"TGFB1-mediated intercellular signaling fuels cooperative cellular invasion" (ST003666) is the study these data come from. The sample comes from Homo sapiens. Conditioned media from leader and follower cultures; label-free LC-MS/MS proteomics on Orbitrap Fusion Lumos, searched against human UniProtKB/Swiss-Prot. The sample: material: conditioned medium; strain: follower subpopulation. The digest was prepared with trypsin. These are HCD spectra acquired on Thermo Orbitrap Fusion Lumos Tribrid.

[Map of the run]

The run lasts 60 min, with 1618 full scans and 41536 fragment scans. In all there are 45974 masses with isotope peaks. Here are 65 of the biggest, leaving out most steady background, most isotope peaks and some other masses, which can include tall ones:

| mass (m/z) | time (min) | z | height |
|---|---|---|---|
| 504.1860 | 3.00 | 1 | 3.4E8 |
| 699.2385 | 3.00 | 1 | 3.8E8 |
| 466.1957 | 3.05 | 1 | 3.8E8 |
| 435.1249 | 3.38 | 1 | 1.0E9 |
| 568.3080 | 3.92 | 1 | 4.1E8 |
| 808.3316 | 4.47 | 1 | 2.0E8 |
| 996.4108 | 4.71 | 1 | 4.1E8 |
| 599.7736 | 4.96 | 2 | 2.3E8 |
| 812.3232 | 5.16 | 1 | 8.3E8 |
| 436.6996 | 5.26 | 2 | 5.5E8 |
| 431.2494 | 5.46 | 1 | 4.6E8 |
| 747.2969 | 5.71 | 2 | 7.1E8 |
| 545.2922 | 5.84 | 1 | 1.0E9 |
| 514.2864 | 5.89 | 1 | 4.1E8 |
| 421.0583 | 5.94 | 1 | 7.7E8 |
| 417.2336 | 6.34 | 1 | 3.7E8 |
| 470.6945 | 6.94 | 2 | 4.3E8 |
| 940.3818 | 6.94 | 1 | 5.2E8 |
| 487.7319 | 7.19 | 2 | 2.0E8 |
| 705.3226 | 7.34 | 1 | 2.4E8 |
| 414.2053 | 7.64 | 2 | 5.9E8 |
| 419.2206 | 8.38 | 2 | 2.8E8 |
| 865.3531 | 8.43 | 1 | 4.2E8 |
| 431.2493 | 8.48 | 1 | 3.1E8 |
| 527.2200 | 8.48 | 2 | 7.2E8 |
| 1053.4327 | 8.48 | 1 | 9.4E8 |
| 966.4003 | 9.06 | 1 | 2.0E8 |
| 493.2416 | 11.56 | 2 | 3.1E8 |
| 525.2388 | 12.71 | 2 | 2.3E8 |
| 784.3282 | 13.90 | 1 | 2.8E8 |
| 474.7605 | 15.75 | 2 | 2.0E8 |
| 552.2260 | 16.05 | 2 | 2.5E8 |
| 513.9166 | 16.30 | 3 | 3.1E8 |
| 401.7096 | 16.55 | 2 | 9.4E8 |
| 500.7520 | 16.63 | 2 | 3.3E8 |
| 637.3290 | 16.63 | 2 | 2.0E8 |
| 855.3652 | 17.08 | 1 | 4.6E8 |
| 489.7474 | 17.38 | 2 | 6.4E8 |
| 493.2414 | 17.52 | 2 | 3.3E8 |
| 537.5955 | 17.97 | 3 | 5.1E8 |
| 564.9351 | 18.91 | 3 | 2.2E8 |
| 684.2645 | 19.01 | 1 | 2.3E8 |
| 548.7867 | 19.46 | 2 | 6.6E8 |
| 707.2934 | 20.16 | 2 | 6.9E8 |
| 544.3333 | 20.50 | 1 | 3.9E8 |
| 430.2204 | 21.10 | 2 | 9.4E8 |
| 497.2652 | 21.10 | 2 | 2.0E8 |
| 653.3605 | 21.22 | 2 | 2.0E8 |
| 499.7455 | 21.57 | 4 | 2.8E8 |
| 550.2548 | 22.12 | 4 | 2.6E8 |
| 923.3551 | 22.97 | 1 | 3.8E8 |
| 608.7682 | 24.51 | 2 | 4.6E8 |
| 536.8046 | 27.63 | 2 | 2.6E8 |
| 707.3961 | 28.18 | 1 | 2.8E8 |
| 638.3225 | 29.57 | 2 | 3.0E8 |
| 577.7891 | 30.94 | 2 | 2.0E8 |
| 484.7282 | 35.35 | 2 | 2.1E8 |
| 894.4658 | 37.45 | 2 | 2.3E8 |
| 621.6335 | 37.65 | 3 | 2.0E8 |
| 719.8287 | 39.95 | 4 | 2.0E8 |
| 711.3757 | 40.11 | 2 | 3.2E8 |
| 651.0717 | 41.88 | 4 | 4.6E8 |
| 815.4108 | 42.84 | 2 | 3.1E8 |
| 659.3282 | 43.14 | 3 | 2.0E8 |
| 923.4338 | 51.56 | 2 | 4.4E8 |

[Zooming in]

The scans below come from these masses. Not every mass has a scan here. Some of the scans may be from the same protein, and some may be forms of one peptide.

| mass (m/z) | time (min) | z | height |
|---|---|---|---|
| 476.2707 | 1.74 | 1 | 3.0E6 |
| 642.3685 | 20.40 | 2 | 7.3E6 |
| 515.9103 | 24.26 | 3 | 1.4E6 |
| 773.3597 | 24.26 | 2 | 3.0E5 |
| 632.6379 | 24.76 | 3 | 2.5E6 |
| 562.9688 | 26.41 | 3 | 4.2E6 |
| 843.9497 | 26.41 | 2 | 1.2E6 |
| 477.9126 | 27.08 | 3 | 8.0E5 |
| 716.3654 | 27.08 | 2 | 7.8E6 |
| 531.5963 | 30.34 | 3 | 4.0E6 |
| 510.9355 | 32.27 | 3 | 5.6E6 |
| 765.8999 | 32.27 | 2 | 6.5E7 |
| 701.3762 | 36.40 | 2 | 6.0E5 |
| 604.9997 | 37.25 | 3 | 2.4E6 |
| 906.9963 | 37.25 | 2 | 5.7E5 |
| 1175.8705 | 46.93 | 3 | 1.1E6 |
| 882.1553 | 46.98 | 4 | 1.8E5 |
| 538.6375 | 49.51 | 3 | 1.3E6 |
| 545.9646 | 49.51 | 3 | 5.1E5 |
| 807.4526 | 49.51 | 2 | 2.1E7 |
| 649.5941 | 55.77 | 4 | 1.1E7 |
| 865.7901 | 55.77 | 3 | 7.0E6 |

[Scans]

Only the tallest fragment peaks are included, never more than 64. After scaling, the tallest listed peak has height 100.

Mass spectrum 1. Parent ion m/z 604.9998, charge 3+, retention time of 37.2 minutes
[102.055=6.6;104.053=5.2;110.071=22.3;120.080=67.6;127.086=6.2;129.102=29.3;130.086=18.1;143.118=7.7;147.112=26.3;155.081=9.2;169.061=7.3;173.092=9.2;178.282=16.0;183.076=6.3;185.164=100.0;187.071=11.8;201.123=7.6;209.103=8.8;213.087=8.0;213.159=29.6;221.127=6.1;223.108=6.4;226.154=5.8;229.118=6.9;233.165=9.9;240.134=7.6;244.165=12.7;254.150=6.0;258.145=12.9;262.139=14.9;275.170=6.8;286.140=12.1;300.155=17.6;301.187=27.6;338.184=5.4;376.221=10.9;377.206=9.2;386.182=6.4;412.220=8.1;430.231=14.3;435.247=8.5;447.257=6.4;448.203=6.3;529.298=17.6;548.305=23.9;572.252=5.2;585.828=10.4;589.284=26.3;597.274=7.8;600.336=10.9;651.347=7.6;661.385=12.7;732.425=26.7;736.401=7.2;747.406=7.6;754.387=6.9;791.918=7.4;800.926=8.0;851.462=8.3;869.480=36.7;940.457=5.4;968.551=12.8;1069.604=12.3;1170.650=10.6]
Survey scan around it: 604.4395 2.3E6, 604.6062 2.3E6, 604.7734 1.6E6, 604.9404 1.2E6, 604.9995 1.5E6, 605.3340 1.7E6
Labelled peaks: 147.112 [y(1)], 275.170 [y(2)], 376.221 [y(3)], 447.257 [y(4)], 548.305 [y(5)], 661.385 [y(6)], 732.425 [y(7)], 869.480 [y(8)], 435.247 [y(8) 2+], 968.551 [y(9)], 1069.604 [y(10)], 1170.650 [y(11)], 585.828 [y(11) 2+], 651.347 [y(12) 2+], 736.401 [y(14) 2+], 800.926 [y(15) 2+], 213.159 [b(2)], 129.102 [y(1)-H2O], 130.086 [y(1)-NH3], 258.145 [y(2)-NH3], 430.231 [y(4)-NH3], 851.462 [y(8)-H2O], 791.918 [y(15)-H2O 2+], 185.164 [a(2)], 155.081 [int(TA-H2O)], 169.061 [int(EG-H2O)], 173.092 [int(TA)], 187.071 [int(EG)], 201.123 [int(TV)], 209.103 [int(HA)], 229.118 [int(VE)], 286.140 [int(VEG)], 300.155 [int(EGL)], 338.184 [int(TVH)], 102.055 [immonium E], 104.053 [immonium M], 110.071 [immonium H]
Suggested sequence: IVEGLMTTVHAITATQK, 0.99
From: Glyceraldehyde-3-phosphate dehydrogenase (GAPDH, P04406)

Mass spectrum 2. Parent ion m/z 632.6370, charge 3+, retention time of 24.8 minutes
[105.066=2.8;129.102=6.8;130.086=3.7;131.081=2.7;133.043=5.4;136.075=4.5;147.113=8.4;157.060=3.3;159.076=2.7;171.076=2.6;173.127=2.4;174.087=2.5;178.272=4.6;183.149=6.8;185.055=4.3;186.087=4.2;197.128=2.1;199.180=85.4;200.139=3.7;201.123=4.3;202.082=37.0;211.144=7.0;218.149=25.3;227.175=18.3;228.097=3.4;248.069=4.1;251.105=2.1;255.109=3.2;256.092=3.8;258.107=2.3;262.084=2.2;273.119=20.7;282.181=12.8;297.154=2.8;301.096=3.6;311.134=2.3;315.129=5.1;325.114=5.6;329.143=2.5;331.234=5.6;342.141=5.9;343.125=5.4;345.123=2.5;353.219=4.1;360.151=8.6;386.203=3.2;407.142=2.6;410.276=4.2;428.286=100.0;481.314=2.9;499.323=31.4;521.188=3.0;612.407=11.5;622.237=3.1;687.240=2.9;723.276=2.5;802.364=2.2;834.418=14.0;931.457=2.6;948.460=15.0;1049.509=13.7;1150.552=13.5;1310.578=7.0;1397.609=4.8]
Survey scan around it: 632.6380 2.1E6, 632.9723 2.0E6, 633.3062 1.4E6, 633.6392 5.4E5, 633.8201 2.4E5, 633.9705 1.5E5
Labelled peaks: 147.113 [y(1)], 218.149 [y(2)], 331.234 [y(3)], 428.286 [y(4)], 499.323 [y(5)], 612.407 [y(6)], 834.418 [y(7)], 1049.509 [y(9)], 1150.552 [y(10)], 1310.578 [y(11)], 227.175 [b(2)], 129.102 [y(1)-H2O], 130.086 [y(1)-NH3], 200.139 [y(2)-H2O], 201.123 [y(2)-NH3], 410.276 [y(4)-H2O], 199.180 [a(2)], 131.081 [int(AS-CO)], 159.076 [int(AS)], 174.087 [int(SN-CO)], 183.149 [int(PL-CO)], 186.087 [int(NA)], 202.082 [int(SN)], 211.144 [int(PL)], 248.069 [int(SC(+57.02))], 255.109 [int(SNA-H2O)], 262.084 [int(C(+57.02)T)], 273.119 [int(SNA)], 282.181 [int(LAP)], 353.219 [int(APLA)], 360.151 [int(SNAS)], 386.203 [int(ISNA)], 407.142 [int(C(+119.00)LA)], 133.043 [immonium C(cam)]
Suggested sequence: IISNASC(+57.02)TTNC(+119.00)LAPLAK, 0.90
From: Glyceraldehyde-3-phosphate dehydrogenase (GAPDH, P04406)

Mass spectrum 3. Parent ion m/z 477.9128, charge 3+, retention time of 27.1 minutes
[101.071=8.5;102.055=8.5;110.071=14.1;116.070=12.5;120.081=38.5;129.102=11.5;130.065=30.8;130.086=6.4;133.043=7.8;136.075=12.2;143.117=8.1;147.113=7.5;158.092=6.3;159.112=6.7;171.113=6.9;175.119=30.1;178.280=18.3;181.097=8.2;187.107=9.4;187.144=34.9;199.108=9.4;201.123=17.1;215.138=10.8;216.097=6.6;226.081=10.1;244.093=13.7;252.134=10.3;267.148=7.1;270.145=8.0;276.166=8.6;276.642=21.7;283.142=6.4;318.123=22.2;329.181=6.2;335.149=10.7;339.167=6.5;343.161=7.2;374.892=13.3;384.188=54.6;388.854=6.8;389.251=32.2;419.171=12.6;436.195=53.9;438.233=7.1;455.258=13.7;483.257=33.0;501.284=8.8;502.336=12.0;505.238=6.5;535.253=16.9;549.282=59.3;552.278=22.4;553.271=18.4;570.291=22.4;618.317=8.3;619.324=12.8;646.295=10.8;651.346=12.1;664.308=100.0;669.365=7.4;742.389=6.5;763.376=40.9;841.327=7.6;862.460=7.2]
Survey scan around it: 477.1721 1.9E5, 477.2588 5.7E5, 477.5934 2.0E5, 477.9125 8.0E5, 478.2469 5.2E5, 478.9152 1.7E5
Labelled peaks: 175.119 [y(1)], 335.149 [y(2)], 436.195 [y(3)], 549.282 [y(4)], 664.308 [y(5)], 763.376 [y(6)], 199.108 [b(2)], 270.145 [b(3)], 384.188 [b(4)], 483.257 [b(5)], 570.291 [b(6)], 158.092 [y(1)-NH3], 318.123 [y(2)-NH3], 419.171 [y(3)-NH3], 646.295 [y(5)-H2O], 181.097 [b(2)-H2O], 252.134 [b(3)-H2O], 552.278 [b(6)-H2O], 651.346 [b(7)-H2O], 171.113 [a(2)], 455.258 [a(5)], 159.112 [int(VS-CO)], 187.107 [int(VS)], 187.144 [int(LT-CO)], 215.138 [int(LT)], 133.043 [immonium C(cam)]
Suggested sequence: PTANVSVVDLTC(+57.02)R, 0.99
From: Glyceraldehyde-3-phosphate dehydrogenase (GAPDH, P04406)

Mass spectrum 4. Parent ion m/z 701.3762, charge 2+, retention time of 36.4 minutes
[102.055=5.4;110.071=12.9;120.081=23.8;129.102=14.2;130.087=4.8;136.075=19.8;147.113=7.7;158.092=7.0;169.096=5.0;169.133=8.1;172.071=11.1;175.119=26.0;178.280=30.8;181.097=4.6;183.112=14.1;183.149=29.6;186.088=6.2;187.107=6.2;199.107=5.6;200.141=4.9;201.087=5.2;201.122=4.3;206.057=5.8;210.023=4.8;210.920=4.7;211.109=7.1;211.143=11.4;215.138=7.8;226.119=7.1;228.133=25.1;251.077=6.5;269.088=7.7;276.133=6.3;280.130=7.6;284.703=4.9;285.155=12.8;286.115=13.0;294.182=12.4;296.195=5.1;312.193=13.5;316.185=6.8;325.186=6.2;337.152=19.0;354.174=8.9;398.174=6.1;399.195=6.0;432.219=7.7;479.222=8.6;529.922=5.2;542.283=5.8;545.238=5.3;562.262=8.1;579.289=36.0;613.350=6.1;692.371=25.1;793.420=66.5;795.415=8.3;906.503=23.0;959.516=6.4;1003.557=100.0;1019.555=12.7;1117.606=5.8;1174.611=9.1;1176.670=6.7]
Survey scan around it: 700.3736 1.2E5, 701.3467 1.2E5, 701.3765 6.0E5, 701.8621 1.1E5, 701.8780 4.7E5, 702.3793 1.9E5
Labelled peaks: 175.119 [y(1)], 432.219 [y(3)], 579.289 [y(4)], 692.371 [y(5)], 793.420 [y(6)], 906.503 [y(7)], 1003.557 [y(8)], 1117.606 [y(9)], 1174.611 [y(10)], 228.133 [b(2)], 285.155 [b(3)], 399.195 [b(4)], 158.092 [y(1)-NH3], 562.262 [y(4)-NH3], 211.109 [b(2)-NH3], 479.222 [b(5)-NH3], 200.141 [a(2)], 172.071 [int(NG)], 183.149 [int(PI-CO)], 211.143 [int(PI)], 215.138 [int(IT)], 276.133 [int(FQ)], 286.115 [int(NGN)], 294.182 [int(PIT-H2O)], 312.193 [int(PIT)], 325.186 [int(NPI)], 102.055 [immonium E], 120.081 [immonium F]
Suggested sequence: INGNPITIFQER, 0.99
From: Glyceraldehyde-3-phosphate dehydrogenase (GAPDH, P04406)

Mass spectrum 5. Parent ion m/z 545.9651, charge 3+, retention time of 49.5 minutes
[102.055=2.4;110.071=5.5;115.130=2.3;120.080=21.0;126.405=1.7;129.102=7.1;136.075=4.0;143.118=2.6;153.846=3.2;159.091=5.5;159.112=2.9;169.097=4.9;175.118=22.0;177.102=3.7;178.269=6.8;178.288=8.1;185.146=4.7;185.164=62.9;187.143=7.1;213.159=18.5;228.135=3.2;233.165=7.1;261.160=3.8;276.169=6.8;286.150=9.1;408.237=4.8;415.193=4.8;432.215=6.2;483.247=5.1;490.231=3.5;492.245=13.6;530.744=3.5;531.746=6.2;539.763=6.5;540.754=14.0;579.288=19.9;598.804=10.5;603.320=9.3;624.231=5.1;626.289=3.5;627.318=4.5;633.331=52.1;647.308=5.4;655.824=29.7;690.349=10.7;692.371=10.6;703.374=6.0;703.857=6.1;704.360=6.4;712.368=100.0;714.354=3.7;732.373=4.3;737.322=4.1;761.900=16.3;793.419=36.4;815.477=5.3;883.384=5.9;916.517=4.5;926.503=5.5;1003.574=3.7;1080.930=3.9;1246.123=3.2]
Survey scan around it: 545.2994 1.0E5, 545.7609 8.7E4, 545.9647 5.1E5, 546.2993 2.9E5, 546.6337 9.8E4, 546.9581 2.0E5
Labelled peaks: nothing assigned
Suggested sequence: no peptide assigned

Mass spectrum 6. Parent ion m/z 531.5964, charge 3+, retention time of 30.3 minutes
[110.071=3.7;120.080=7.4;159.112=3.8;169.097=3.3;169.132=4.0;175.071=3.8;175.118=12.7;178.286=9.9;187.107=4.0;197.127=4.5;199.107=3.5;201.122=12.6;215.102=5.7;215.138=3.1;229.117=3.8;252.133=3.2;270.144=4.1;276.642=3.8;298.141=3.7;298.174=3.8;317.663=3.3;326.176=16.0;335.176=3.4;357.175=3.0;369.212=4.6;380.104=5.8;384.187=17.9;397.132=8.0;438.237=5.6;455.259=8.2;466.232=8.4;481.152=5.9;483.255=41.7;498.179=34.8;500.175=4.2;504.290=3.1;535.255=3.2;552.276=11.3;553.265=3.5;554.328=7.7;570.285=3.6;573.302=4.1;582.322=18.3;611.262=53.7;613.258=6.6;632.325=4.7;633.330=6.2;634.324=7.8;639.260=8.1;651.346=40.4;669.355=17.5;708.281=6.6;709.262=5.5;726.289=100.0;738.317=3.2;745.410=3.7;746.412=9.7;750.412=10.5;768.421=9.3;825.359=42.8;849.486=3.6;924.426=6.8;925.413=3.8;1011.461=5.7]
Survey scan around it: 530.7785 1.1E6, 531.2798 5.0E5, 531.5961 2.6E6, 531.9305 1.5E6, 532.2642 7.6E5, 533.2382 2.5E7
Against scan 3, the neutral mass is about 161.05 Da heavier. The peaks in common include scan 3's y(1). Shifted by that mass: scan 3's y(5) to 825.359 (y(6) here), y(6) to 924.426 (y(7) here).
Labelled peaks: 175.118 [y(1)], 397.132 [y(2)], 498.179 [y(3)], 611.262 [y(4)], 726.289 [y(5)], 825.359 [y(6)], 924.426 [y(7)], 1011.461 [y(8)], 197.127 [b(2)], 298.174 [b(3)], 369.212 [b(4)], 483.255 [b(5)], 582.322 [b(6)], 669.355 [b(7)], 768.421 [b(8)], 380.104 [y(2)-NH3], 481.152 [y(3)-NH3], 708.281 [y(5)-H2O], 709.262 [y(5)-NH3], 466.232 [b(5)-NH3], 651.346 [b(7)-H2O], 750.412 [b(8)-H2O], 849.486 [b(9)-H2O], 169.132 [a(2)], 455.259 [a(5)], 554.328 [a(6)], 159.112 [int(VS-CO)], 169.097 [int(VS-H2O)], 187.107 [int(VS)], 199.107 [int(PT)], 201.122 [int(DL-CO)], 215.102 [int(VD)], 215.138 [int(LT)], 229.117 [int(DL)], 252.133 [int(PTA-H2O)], 270.144 [int(PTA)], 384.187 [int(PTAN)], 570.285 [int(PTANVS)]
Suggested sequence: VPTANVSVVDLTC(+119.00)R, 0.90
From: Glyceraldehyde-3-phosphate dehydrogenase (GAPDH, P04406)

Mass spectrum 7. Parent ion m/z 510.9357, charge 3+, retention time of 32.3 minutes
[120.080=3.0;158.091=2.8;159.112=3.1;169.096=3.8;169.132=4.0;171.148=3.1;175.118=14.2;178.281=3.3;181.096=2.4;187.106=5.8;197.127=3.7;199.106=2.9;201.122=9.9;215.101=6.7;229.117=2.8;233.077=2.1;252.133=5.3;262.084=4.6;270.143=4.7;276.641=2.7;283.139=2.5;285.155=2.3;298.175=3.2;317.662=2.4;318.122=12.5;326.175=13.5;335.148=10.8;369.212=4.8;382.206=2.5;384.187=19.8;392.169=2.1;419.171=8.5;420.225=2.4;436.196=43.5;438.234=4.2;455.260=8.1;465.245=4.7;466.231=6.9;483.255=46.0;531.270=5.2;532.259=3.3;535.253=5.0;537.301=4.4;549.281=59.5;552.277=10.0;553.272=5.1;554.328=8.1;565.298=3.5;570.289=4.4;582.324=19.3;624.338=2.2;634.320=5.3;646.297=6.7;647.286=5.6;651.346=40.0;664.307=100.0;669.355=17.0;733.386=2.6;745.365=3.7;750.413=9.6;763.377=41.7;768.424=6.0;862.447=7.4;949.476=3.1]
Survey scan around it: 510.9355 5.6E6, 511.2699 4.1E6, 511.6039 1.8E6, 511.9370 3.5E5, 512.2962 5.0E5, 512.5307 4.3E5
Against scan 6, the neutral mass is about 61.98 Da lighter. Recurring here: scan 6's b(2), b(3), b(4), b(5), b(6), b(7), b(8) and y(1). Shifted by that mass: scan 6's y(2) to 335.148, y(3) to 436.196, y(4) to 549.281, y(5) to 664.307, y(6) to 763.377.
Labelled peaks: 175.118 [y(1)], 335.148 [y(2)], 436.196 [y(3)], 549.281 [y(4)], 664.307 [y(5)], 763.377 [y(6)], 862.447 [y(7)], 949.476 [y(8)], 197.127 [b(2)], 298.175 [b(3)], 369.212 [b(4)], 483.255 [b(5)], 582.324 [b(6)], 669.355 [b(7)], 768.424 [b(8)], 158.091 [y(1)-NH3], 318.122 [y(2)-NH3], 419.171 [y(3)-NH3], 531.270 [y(4)-H2O], 532.259 [y(4)-NH3], 646.297 [y(5)-H2O], 647.286 [y(5)-NH3], 745.365 [y(6)-H2O], 465.245 [b(5)-H2O], 466.231 [b(5)-NH3], 565.298 [b(6)-NH3], 651.346 [b(7)-H2O], 750.413 [b(8)-H2O], 169.132 [a(2)], 455.260 [a(5)], 554.328 [a(6)], 159.112 [int(VS-CO)], 169.096 [int(VS-H2O)], 181.096 [int(PT-H2O)], 187.106 [int(VS)], 199.106 [int(PT)], 201.122 [int(DL-CO)], 215.101 [int(VD)], 229.117 [int(DL)], 252.133 [int(PTA-H2O)], 262.084 [int(TC(+57.02))], 270.143 [int(PTA)], 285.155 [int(ANV)], 384.187 [int(PTAN)], 570.289 [int(PTANVS)]
Suggested sequence: VPTANVSVVDLTC(+57.02)R, 0.98
From: Glyceraldehyde-3-phosphate dehydrogenase (GAPDH, P04406)

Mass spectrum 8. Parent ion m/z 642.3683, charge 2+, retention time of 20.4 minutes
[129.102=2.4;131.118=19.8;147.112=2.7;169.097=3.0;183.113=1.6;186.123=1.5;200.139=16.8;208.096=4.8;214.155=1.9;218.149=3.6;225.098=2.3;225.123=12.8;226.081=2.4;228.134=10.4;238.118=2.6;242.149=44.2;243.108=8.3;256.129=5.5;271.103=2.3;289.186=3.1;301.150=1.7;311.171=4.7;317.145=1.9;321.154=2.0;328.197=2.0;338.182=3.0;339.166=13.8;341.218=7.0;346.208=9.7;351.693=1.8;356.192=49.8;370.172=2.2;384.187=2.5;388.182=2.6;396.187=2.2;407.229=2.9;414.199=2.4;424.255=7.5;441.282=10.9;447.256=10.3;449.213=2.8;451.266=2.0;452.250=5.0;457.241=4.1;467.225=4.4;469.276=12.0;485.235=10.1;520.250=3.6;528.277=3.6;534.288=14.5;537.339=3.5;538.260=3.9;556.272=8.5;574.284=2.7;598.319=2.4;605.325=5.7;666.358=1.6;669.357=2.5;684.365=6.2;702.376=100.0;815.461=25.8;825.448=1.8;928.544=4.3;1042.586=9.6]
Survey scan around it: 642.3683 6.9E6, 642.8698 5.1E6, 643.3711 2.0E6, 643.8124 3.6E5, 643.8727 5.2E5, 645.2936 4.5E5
Labelled peaks: 147.112 [y(1)], 218.149 [y(2)], 289.186 [y(3)], 346.208 [y(4)], 447.256 [y(5)], 534.288 [y(6)], 605.325 [y(7)], 702.376 [y(8)], 351.693 [y(8) 2+], 815.461 [y(9)], 928.544 [y(10)], 1042.586 [y(11)], 242.149 [b(2)], 356.192 [b(3)], 469.276 [b(4)], 129.102 [y(1)-H2O], 200.139 [y(2)-H2O], 684.365 [y(8)-H2O], 225.123 [b(2)-NH3], 338.182 [b(3)-H2O], 339.166 [b(3)-NH3], 451.266 [b(4)-H2O], 452.250 [b(4)-NH3], 214.155 [a(2)], 328.197 [a(3)], 441.282 [a(4)], 169.097 [int(PA)], 228.134 [int(NI)], 238.118 [int(PAS-H2O)], 243.108 [int(QN)], 256.129 [int(PAS)], 301.150 [int(TGAA)], 317.145 [int(ASTG)], 341.218 [int(NII)], 414.199 [int(PASTG)], 485.235 [int(PASTGA)]
Suggested sequence: LQNIIPASTGAAK, 0.99
From: Glyceraldehyde-3-phosphate dehydrogenase (GAPDH, P04406)

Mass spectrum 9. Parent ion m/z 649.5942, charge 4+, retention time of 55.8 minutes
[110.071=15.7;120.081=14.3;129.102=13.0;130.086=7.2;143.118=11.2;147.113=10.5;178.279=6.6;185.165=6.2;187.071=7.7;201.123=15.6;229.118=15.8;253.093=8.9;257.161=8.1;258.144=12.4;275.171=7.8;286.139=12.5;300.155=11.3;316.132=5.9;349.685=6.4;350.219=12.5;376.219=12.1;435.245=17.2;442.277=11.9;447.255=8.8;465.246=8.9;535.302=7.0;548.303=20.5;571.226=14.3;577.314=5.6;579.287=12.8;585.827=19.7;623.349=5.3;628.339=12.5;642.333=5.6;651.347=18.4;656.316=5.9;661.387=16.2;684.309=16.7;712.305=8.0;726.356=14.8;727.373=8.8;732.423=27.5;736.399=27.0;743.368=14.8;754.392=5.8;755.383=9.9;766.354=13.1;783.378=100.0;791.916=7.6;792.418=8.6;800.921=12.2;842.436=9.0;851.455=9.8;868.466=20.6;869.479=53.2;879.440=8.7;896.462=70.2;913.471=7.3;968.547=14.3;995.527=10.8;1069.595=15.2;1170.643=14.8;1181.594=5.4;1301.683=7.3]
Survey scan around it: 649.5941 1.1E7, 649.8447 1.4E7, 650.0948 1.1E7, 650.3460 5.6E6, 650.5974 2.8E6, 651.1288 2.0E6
Against scan 1, this peptide measures about 782.37 Da heavier. The peaks in common include that scan's y(8) 2+, y(9), y(10), y(11), y(11) 2+, y(12) 2+, y(14) 2+ and y(15) 2+. Shifted by that mass: that scan's b(2) to 995.527 (b(9) here).
Labelled peaks: 147.113 [y(1)], 275.171 [y(2)], 376.219 [y(3)], 447.255 [y(4)], 548.303 [y(5)], 661.387 [y(6)], 732.423 [y(7)], 869.479 [y(8)], 435.245 [y(8) 2+], 968.547 [y(9)], 1069.595 [y(10)], 535.302 [y(10) 2+], 1170.643 [y(11)], 585.827 [y(11) 2+], 1301.683 [y(12)], 651.347 [y(12) 2+], 736.399 [y(14) 2+], 800.921 [y(15) 2+], 350.219 [b(3)], 465.246 [b(4)], 579.287 [b(5)], 726.356 [b(6)], 783.378 [b(7)], 896.462 [b(8)], 995.527 [b(9)], 1181.594 [b(11)], 129.102 [y(1)-H2O], 130.086 [y(1)-NH3], 257.161 [y(2)-H2O], 258.144 [y(2)-NH3], 577.314 [y(11)-NH3 2+], 791.916 [y(15)-H2O 2+], 766.354 [b(7)-NH3], 879.440 [b(8)-NH3], 185.165 [a(2)], 755.383 [a(7)], 868.466 [a(8)], 187.071 [int(EG)], 201.123 [int(TV)], 229.118 [int(VE)], 253.093 [int(HD)], 286.139 [int(VEG)], 300.155 [int(EGL)], 110.071 [immonium H], 120.081 [immonium F], 792.418 [y(15)-H2O 2+ 13C]
Suggested sequence: VIHDNFGIVEGLMTTVHAITATQK, 0.99
From: Glyceraldehyde-3-phosphate dehydrogenase (GAPDH, P04406)

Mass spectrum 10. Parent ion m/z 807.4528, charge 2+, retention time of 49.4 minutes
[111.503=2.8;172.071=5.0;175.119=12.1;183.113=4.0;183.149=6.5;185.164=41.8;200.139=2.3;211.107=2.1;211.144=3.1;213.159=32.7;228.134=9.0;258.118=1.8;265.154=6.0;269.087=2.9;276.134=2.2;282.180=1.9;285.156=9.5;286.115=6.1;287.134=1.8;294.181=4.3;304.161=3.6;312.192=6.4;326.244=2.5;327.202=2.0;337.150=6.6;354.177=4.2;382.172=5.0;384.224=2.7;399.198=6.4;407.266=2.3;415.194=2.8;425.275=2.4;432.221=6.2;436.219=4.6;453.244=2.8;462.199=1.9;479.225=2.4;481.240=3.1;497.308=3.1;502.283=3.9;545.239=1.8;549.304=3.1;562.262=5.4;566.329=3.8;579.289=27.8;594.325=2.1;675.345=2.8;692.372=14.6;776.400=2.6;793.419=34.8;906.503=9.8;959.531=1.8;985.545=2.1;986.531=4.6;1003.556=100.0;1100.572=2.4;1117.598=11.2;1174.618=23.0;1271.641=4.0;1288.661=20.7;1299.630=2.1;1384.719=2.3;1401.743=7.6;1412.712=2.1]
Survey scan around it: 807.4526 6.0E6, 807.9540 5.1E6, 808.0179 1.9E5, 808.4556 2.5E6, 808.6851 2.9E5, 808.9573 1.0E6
Relative to scan 4, the neutral mass is about 212.15 Da heavier. Recurring here: that scan's y(3), y(4), y(5), y(6), y(7), y(8), y(9) and y(10). Shifted by that mass: that scan's b(3) to 497.308 (b(5) here).
Labelled peaks: 175.119 [y(1)], 304.161 [y(2)], 432.221 [y(3)], 579.289 [y(4)], 692.372 [y(5)], 793.419 [y(6)], 906.503 [y(7)], 1003.556 [y(8)], 502.283 [y(8) 2+], 1117.598 [y(9)], 1174.618 [y(10)], 1288.661 [y(11)], 1401.743 [y(12)], 213.159 [b(2)], 326.244 [b(3)], 497.308 [b(5)], 287.134 [y(2)-NH3], 415.194 [y(3)-NH3], 562.262 [y(4)-NH3], 675.345 [y(5)-NH3], 776.400 [y(6)-NH3], 985.545 [y(8)-H2O], 986.531 [y(8)-NH3], 1100.572 [y(9)-NH3], 1271.641 [y(11)-NH3], 1384.719 [y(12)-NH3], 594.325 [b(6)-NH3], 185.164 [a(2)], 172.071 [int(NG)], 183.149 [int(PI-CO)], 200.139 [int(IN-CO)], 211.144 [int(PI)], 228.134 [int(IN)], 276.134 [int(FQ)], 285.156 [int(ING)], 286.115 [int(NGN)], 294.181 [int(PIT-H2O)], 312.192 [int(PIT)], 327.202 [int(VIN)], 384.224 [int(VING)], 399.198 [int(INGN)], 425.275 [int(PITI)]
Suggested sequence: LVINGNPITIFQER, 0.99
From: Glyceraldehyde-3-phosphate dehydrogenase (GAPDH, P04406)

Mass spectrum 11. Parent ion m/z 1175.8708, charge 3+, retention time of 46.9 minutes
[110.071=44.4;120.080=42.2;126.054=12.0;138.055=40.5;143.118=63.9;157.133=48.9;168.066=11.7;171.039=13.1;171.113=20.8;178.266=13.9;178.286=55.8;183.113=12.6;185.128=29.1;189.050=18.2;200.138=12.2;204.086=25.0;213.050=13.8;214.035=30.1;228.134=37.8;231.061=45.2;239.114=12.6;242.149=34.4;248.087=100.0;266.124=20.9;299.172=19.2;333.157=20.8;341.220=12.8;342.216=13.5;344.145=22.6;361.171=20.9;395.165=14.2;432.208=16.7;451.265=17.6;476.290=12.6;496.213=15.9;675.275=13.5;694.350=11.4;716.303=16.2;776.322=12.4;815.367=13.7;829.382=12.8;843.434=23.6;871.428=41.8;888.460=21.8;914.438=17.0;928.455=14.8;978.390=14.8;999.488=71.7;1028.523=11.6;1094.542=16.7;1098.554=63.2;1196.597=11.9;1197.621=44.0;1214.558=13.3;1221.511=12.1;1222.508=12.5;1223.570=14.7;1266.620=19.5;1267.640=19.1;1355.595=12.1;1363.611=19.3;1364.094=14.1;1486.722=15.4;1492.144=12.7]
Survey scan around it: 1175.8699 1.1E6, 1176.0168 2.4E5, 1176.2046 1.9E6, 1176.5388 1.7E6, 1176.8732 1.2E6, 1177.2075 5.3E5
Labelled peaks: 248.087 [y(2)], 361.171 [y(3)], 432.208 [y(4)], 171.113 [b(2)], 341.220 [b(4)], 871.428 [b(8)], 999.488 [b(9)], 1098.554 [b(10)], 1197.621 [b(11)], 1486.722 [b(14)], 231.061 [y(2)-NH3], 344.145 [y(3)-NH3], 1267.640 [b(12)-NH3], 143.118 [a(2)], 843.434 [a(8)], 157.133 [int(IA-CO)], 185.128 [int(IA)], 200.138 [int(QV-CO)], 228.134 [int(QV)], 239.114 [int(TH)], 242.149 [int(AGI)], 266.124 [int(HQ)], 299.172 [int(ALN)], 395.165 [int(EHQ)], 496.213 [int(TEHQ)], 110.071 [immonium H], 120.080 [immonium F]
Suggested sequence: GILGYTEHQVVSSDFNSDTHSSTFDAGAGIALND, 0.90
From: Glyceraldehyde-3-phosphate dehydrogenase (GAPDH, P04406)

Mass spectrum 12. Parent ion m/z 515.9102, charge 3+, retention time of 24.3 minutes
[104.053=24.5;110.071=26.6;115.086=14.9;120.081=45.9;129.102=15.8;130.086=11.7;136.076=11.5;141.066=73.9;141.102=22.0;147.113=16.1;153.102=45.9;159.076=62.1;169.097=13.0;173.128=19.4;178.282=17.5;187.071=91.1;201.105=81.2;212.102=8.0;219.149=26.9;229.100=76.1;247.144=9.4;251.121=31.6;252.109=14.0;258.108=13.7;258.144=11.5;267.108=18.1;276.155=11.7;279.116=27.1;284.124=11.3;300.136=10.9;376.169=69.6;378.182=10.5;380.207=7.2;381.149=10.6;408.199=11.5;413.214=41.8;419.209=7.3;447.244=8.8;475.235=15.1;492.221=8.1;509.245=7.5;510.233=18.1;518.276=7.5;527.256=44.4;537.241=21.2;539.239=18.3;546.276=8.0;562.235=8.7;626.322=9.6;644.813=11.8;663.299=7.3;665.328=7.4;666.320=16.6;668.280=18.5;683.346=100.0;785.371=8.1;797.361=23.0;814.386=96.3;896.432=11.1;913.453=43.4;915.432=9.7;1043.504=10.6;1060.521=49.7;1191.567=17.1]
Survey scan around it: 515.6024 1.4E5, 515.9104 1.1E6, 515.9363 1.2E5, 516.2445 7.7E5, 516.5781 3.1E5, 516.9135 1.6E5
Labelled peaks: 147.113 [y(1)], 276.155 [y(2)], 413.214 [y(3)], 527.256 [y(4)], 626.322 [y(5)], 683.346 [y(6)], 814.386 [y(7)], 913.453 [y(8)], 1060.521 [y(9)], 1191.567 [y(10)], 644.813 [y(11) 2+], 187.071 [b(2)], 258.108 [b(3)], 129.102 [y(1)-H2O], 130.086 [y(1)-NH3], 258.144 [y(2)-H2O], 509.245 [y(4)-H2O], 665.328 [y(6)-H2O], 666.320 [y(6)-NH3], 797.361 [y(7)-NH3], 896.432 [y(8)-NH3], 1043.504 [y(9)-NH3], 159.076 [a(2)], 510.233 [p-NH3 3+], 141.102 [int(AP-CO)], 169.097 [int(AP)], 201.105 [int(PM-CO)], 219.149 [int(FV-CO)], 229.100 [int(PM)], 247.144 [int(FV)], 251.121 [int(MF-CO)], 252.109 [int(NH)], 267.108 [int(HE)], 279.116 [int(MF)], 284.124 [int(DAP)], 300.136 [int(APM)], 376.169 [int(PMF)], 378.182 [int(MFV)], 381.149 [int(NHE)], 408.199 [int(GVNH)], 475.235 [int(PMFV)], 663.299 [int(PMFVMG)], 104.053 [immonium M], 110.071 [immonium H], 120.081 [immonium F]
Suggested sequence: ADAPMFVMGVNHEK, 0.99
From: Glyceraldehyde-3-phosphate dehydrogenase (GAPDH, P04406)

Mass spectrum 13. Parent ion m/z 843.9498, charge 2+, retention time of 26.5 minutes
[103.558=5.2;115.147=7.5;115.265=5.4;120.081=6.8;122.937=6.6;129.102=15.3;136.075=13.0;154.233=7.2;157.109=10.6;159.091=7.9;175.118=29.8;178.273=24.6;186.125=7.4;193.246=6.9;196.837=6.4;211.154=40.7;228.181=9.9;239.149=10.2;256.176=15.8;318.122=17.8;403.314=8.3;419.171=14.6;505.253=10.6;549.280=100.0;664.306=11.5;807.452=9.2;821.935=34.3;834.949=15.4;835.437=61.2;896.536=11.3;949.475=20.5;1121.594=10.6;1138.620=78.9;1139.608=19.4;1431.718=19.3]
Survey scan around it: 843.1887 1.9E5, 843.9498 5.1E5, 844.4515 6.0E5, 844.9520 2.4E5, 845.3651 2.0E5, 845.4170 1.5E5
Compared with scan 7, this peptide measures about 156.10 Da heavier. Recurring here: scan 7's y(1), y(4), y(5) and y(8).
Labelled peaks: 175.118 [y(1)], 549.280 [y(4)], 664.306 [y(5)], 949.475 [y(8)], 1431.718 [y(13)], 256.176 [b(2)], 1138.620 [b(11)], 157.109 [y(1)-H2O], 318.122 [y(2)-NH3], 419.171 [y(3)-NH3], 239.149 [b(2)-NH3], 807.452 [b(8)-H2O], 1121.594 [b(11)-NH3], 228.181 [a(2)], 834.949 [p-H2O 2+], 835.437 [p-NH3 2+]
Suggested sequence: RVPTANVSVVDLTC(+57.02)R, 0.90
From: Glyceraldehyde-3-phosphate dehydrogenase (GAPDH, P04406)

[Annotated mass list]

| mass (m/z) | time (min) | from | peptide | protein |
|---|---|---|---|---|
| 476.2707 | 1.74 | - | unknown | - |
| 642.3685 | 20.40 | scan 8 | LQNIIPASTGAAK | GAPDH |
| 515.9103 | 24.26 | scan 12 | ADAPMFVMGVNHEK | GAPDH |
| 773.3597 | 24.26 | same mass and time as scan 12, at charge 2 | ADAPMFVMGVNHEK | GAPDH |
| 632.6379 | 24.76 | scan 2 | IISNASC(+57.02)TTNC(+119.00)LAPLAK | GAPDH |
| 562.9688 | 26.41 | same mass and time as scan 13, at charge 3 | RVPTANVSVVDLTC(+57.02)R | GAPDH |
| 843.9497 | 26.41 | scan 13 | RVPTANVSVVDLTC(+57.02)R | GAPDH |
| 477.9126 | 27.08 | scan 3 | PTANVSVVDLTC(+57.02)R | GAPDH |
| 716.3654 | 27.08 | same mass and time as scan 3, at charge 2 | PTANVSVVDLTC(+57.02)R | GAPDH |
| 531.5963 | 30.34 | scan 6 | VPTANVSVVDLTC(+119.00)R | GAPDH |
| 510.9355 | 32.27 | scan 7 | VPTANVSVVDLTC(+57.02)R | GAPDH |
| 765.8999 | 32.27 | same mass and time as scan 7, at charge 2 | VPTANVSVVDLTC(+57.02)R | GAPDH |
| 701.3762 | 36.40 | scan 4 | INGNPITIFQER | GAPDH |
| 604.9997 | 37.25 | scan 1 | IVEGLMTTVHAITATQK | GAPDH |
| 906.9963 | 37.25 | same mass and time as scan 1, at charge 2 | IVEGLMTTVHAITATQK | GAPDH |
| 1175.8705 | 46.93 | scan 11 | GILGYTEHQVVSSDFNSDTHSSTFDAGAGIALND | GAPDH |
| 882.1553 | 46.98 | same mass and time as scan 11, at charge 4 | GILGYTEHQVVSSDFNSDTHSSTFDAGAGIALND | GAPDH |
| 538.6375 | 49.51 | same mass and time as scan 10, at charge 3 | LVINGNPITIFQER | GAPDH |
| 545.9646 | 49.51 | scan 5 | unknown | - |
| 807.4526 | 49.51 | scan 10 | LVINGNPITIFQER | GAPDH |
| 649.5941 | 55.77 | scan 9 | VIHDNFGIVEGLMTTVHAITATQK | GAPDH |
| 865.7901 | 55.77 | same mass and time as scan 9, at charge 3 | VIHDNFGIVEGLMTTVHAITATQK | GAPDH |

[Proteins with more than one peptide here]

- Scans 1, 2, 3, 4, 6, 7, 8, 9, 10, 11, 12 and 13: 11 peptides of Glyceraldehyde-3-phosphate dehydrogenase (GAPDH, P04406). These scans cover residues 67-80, 126-139, 146-186, 203-215, 234-248 and 272-305 of its 335 residues.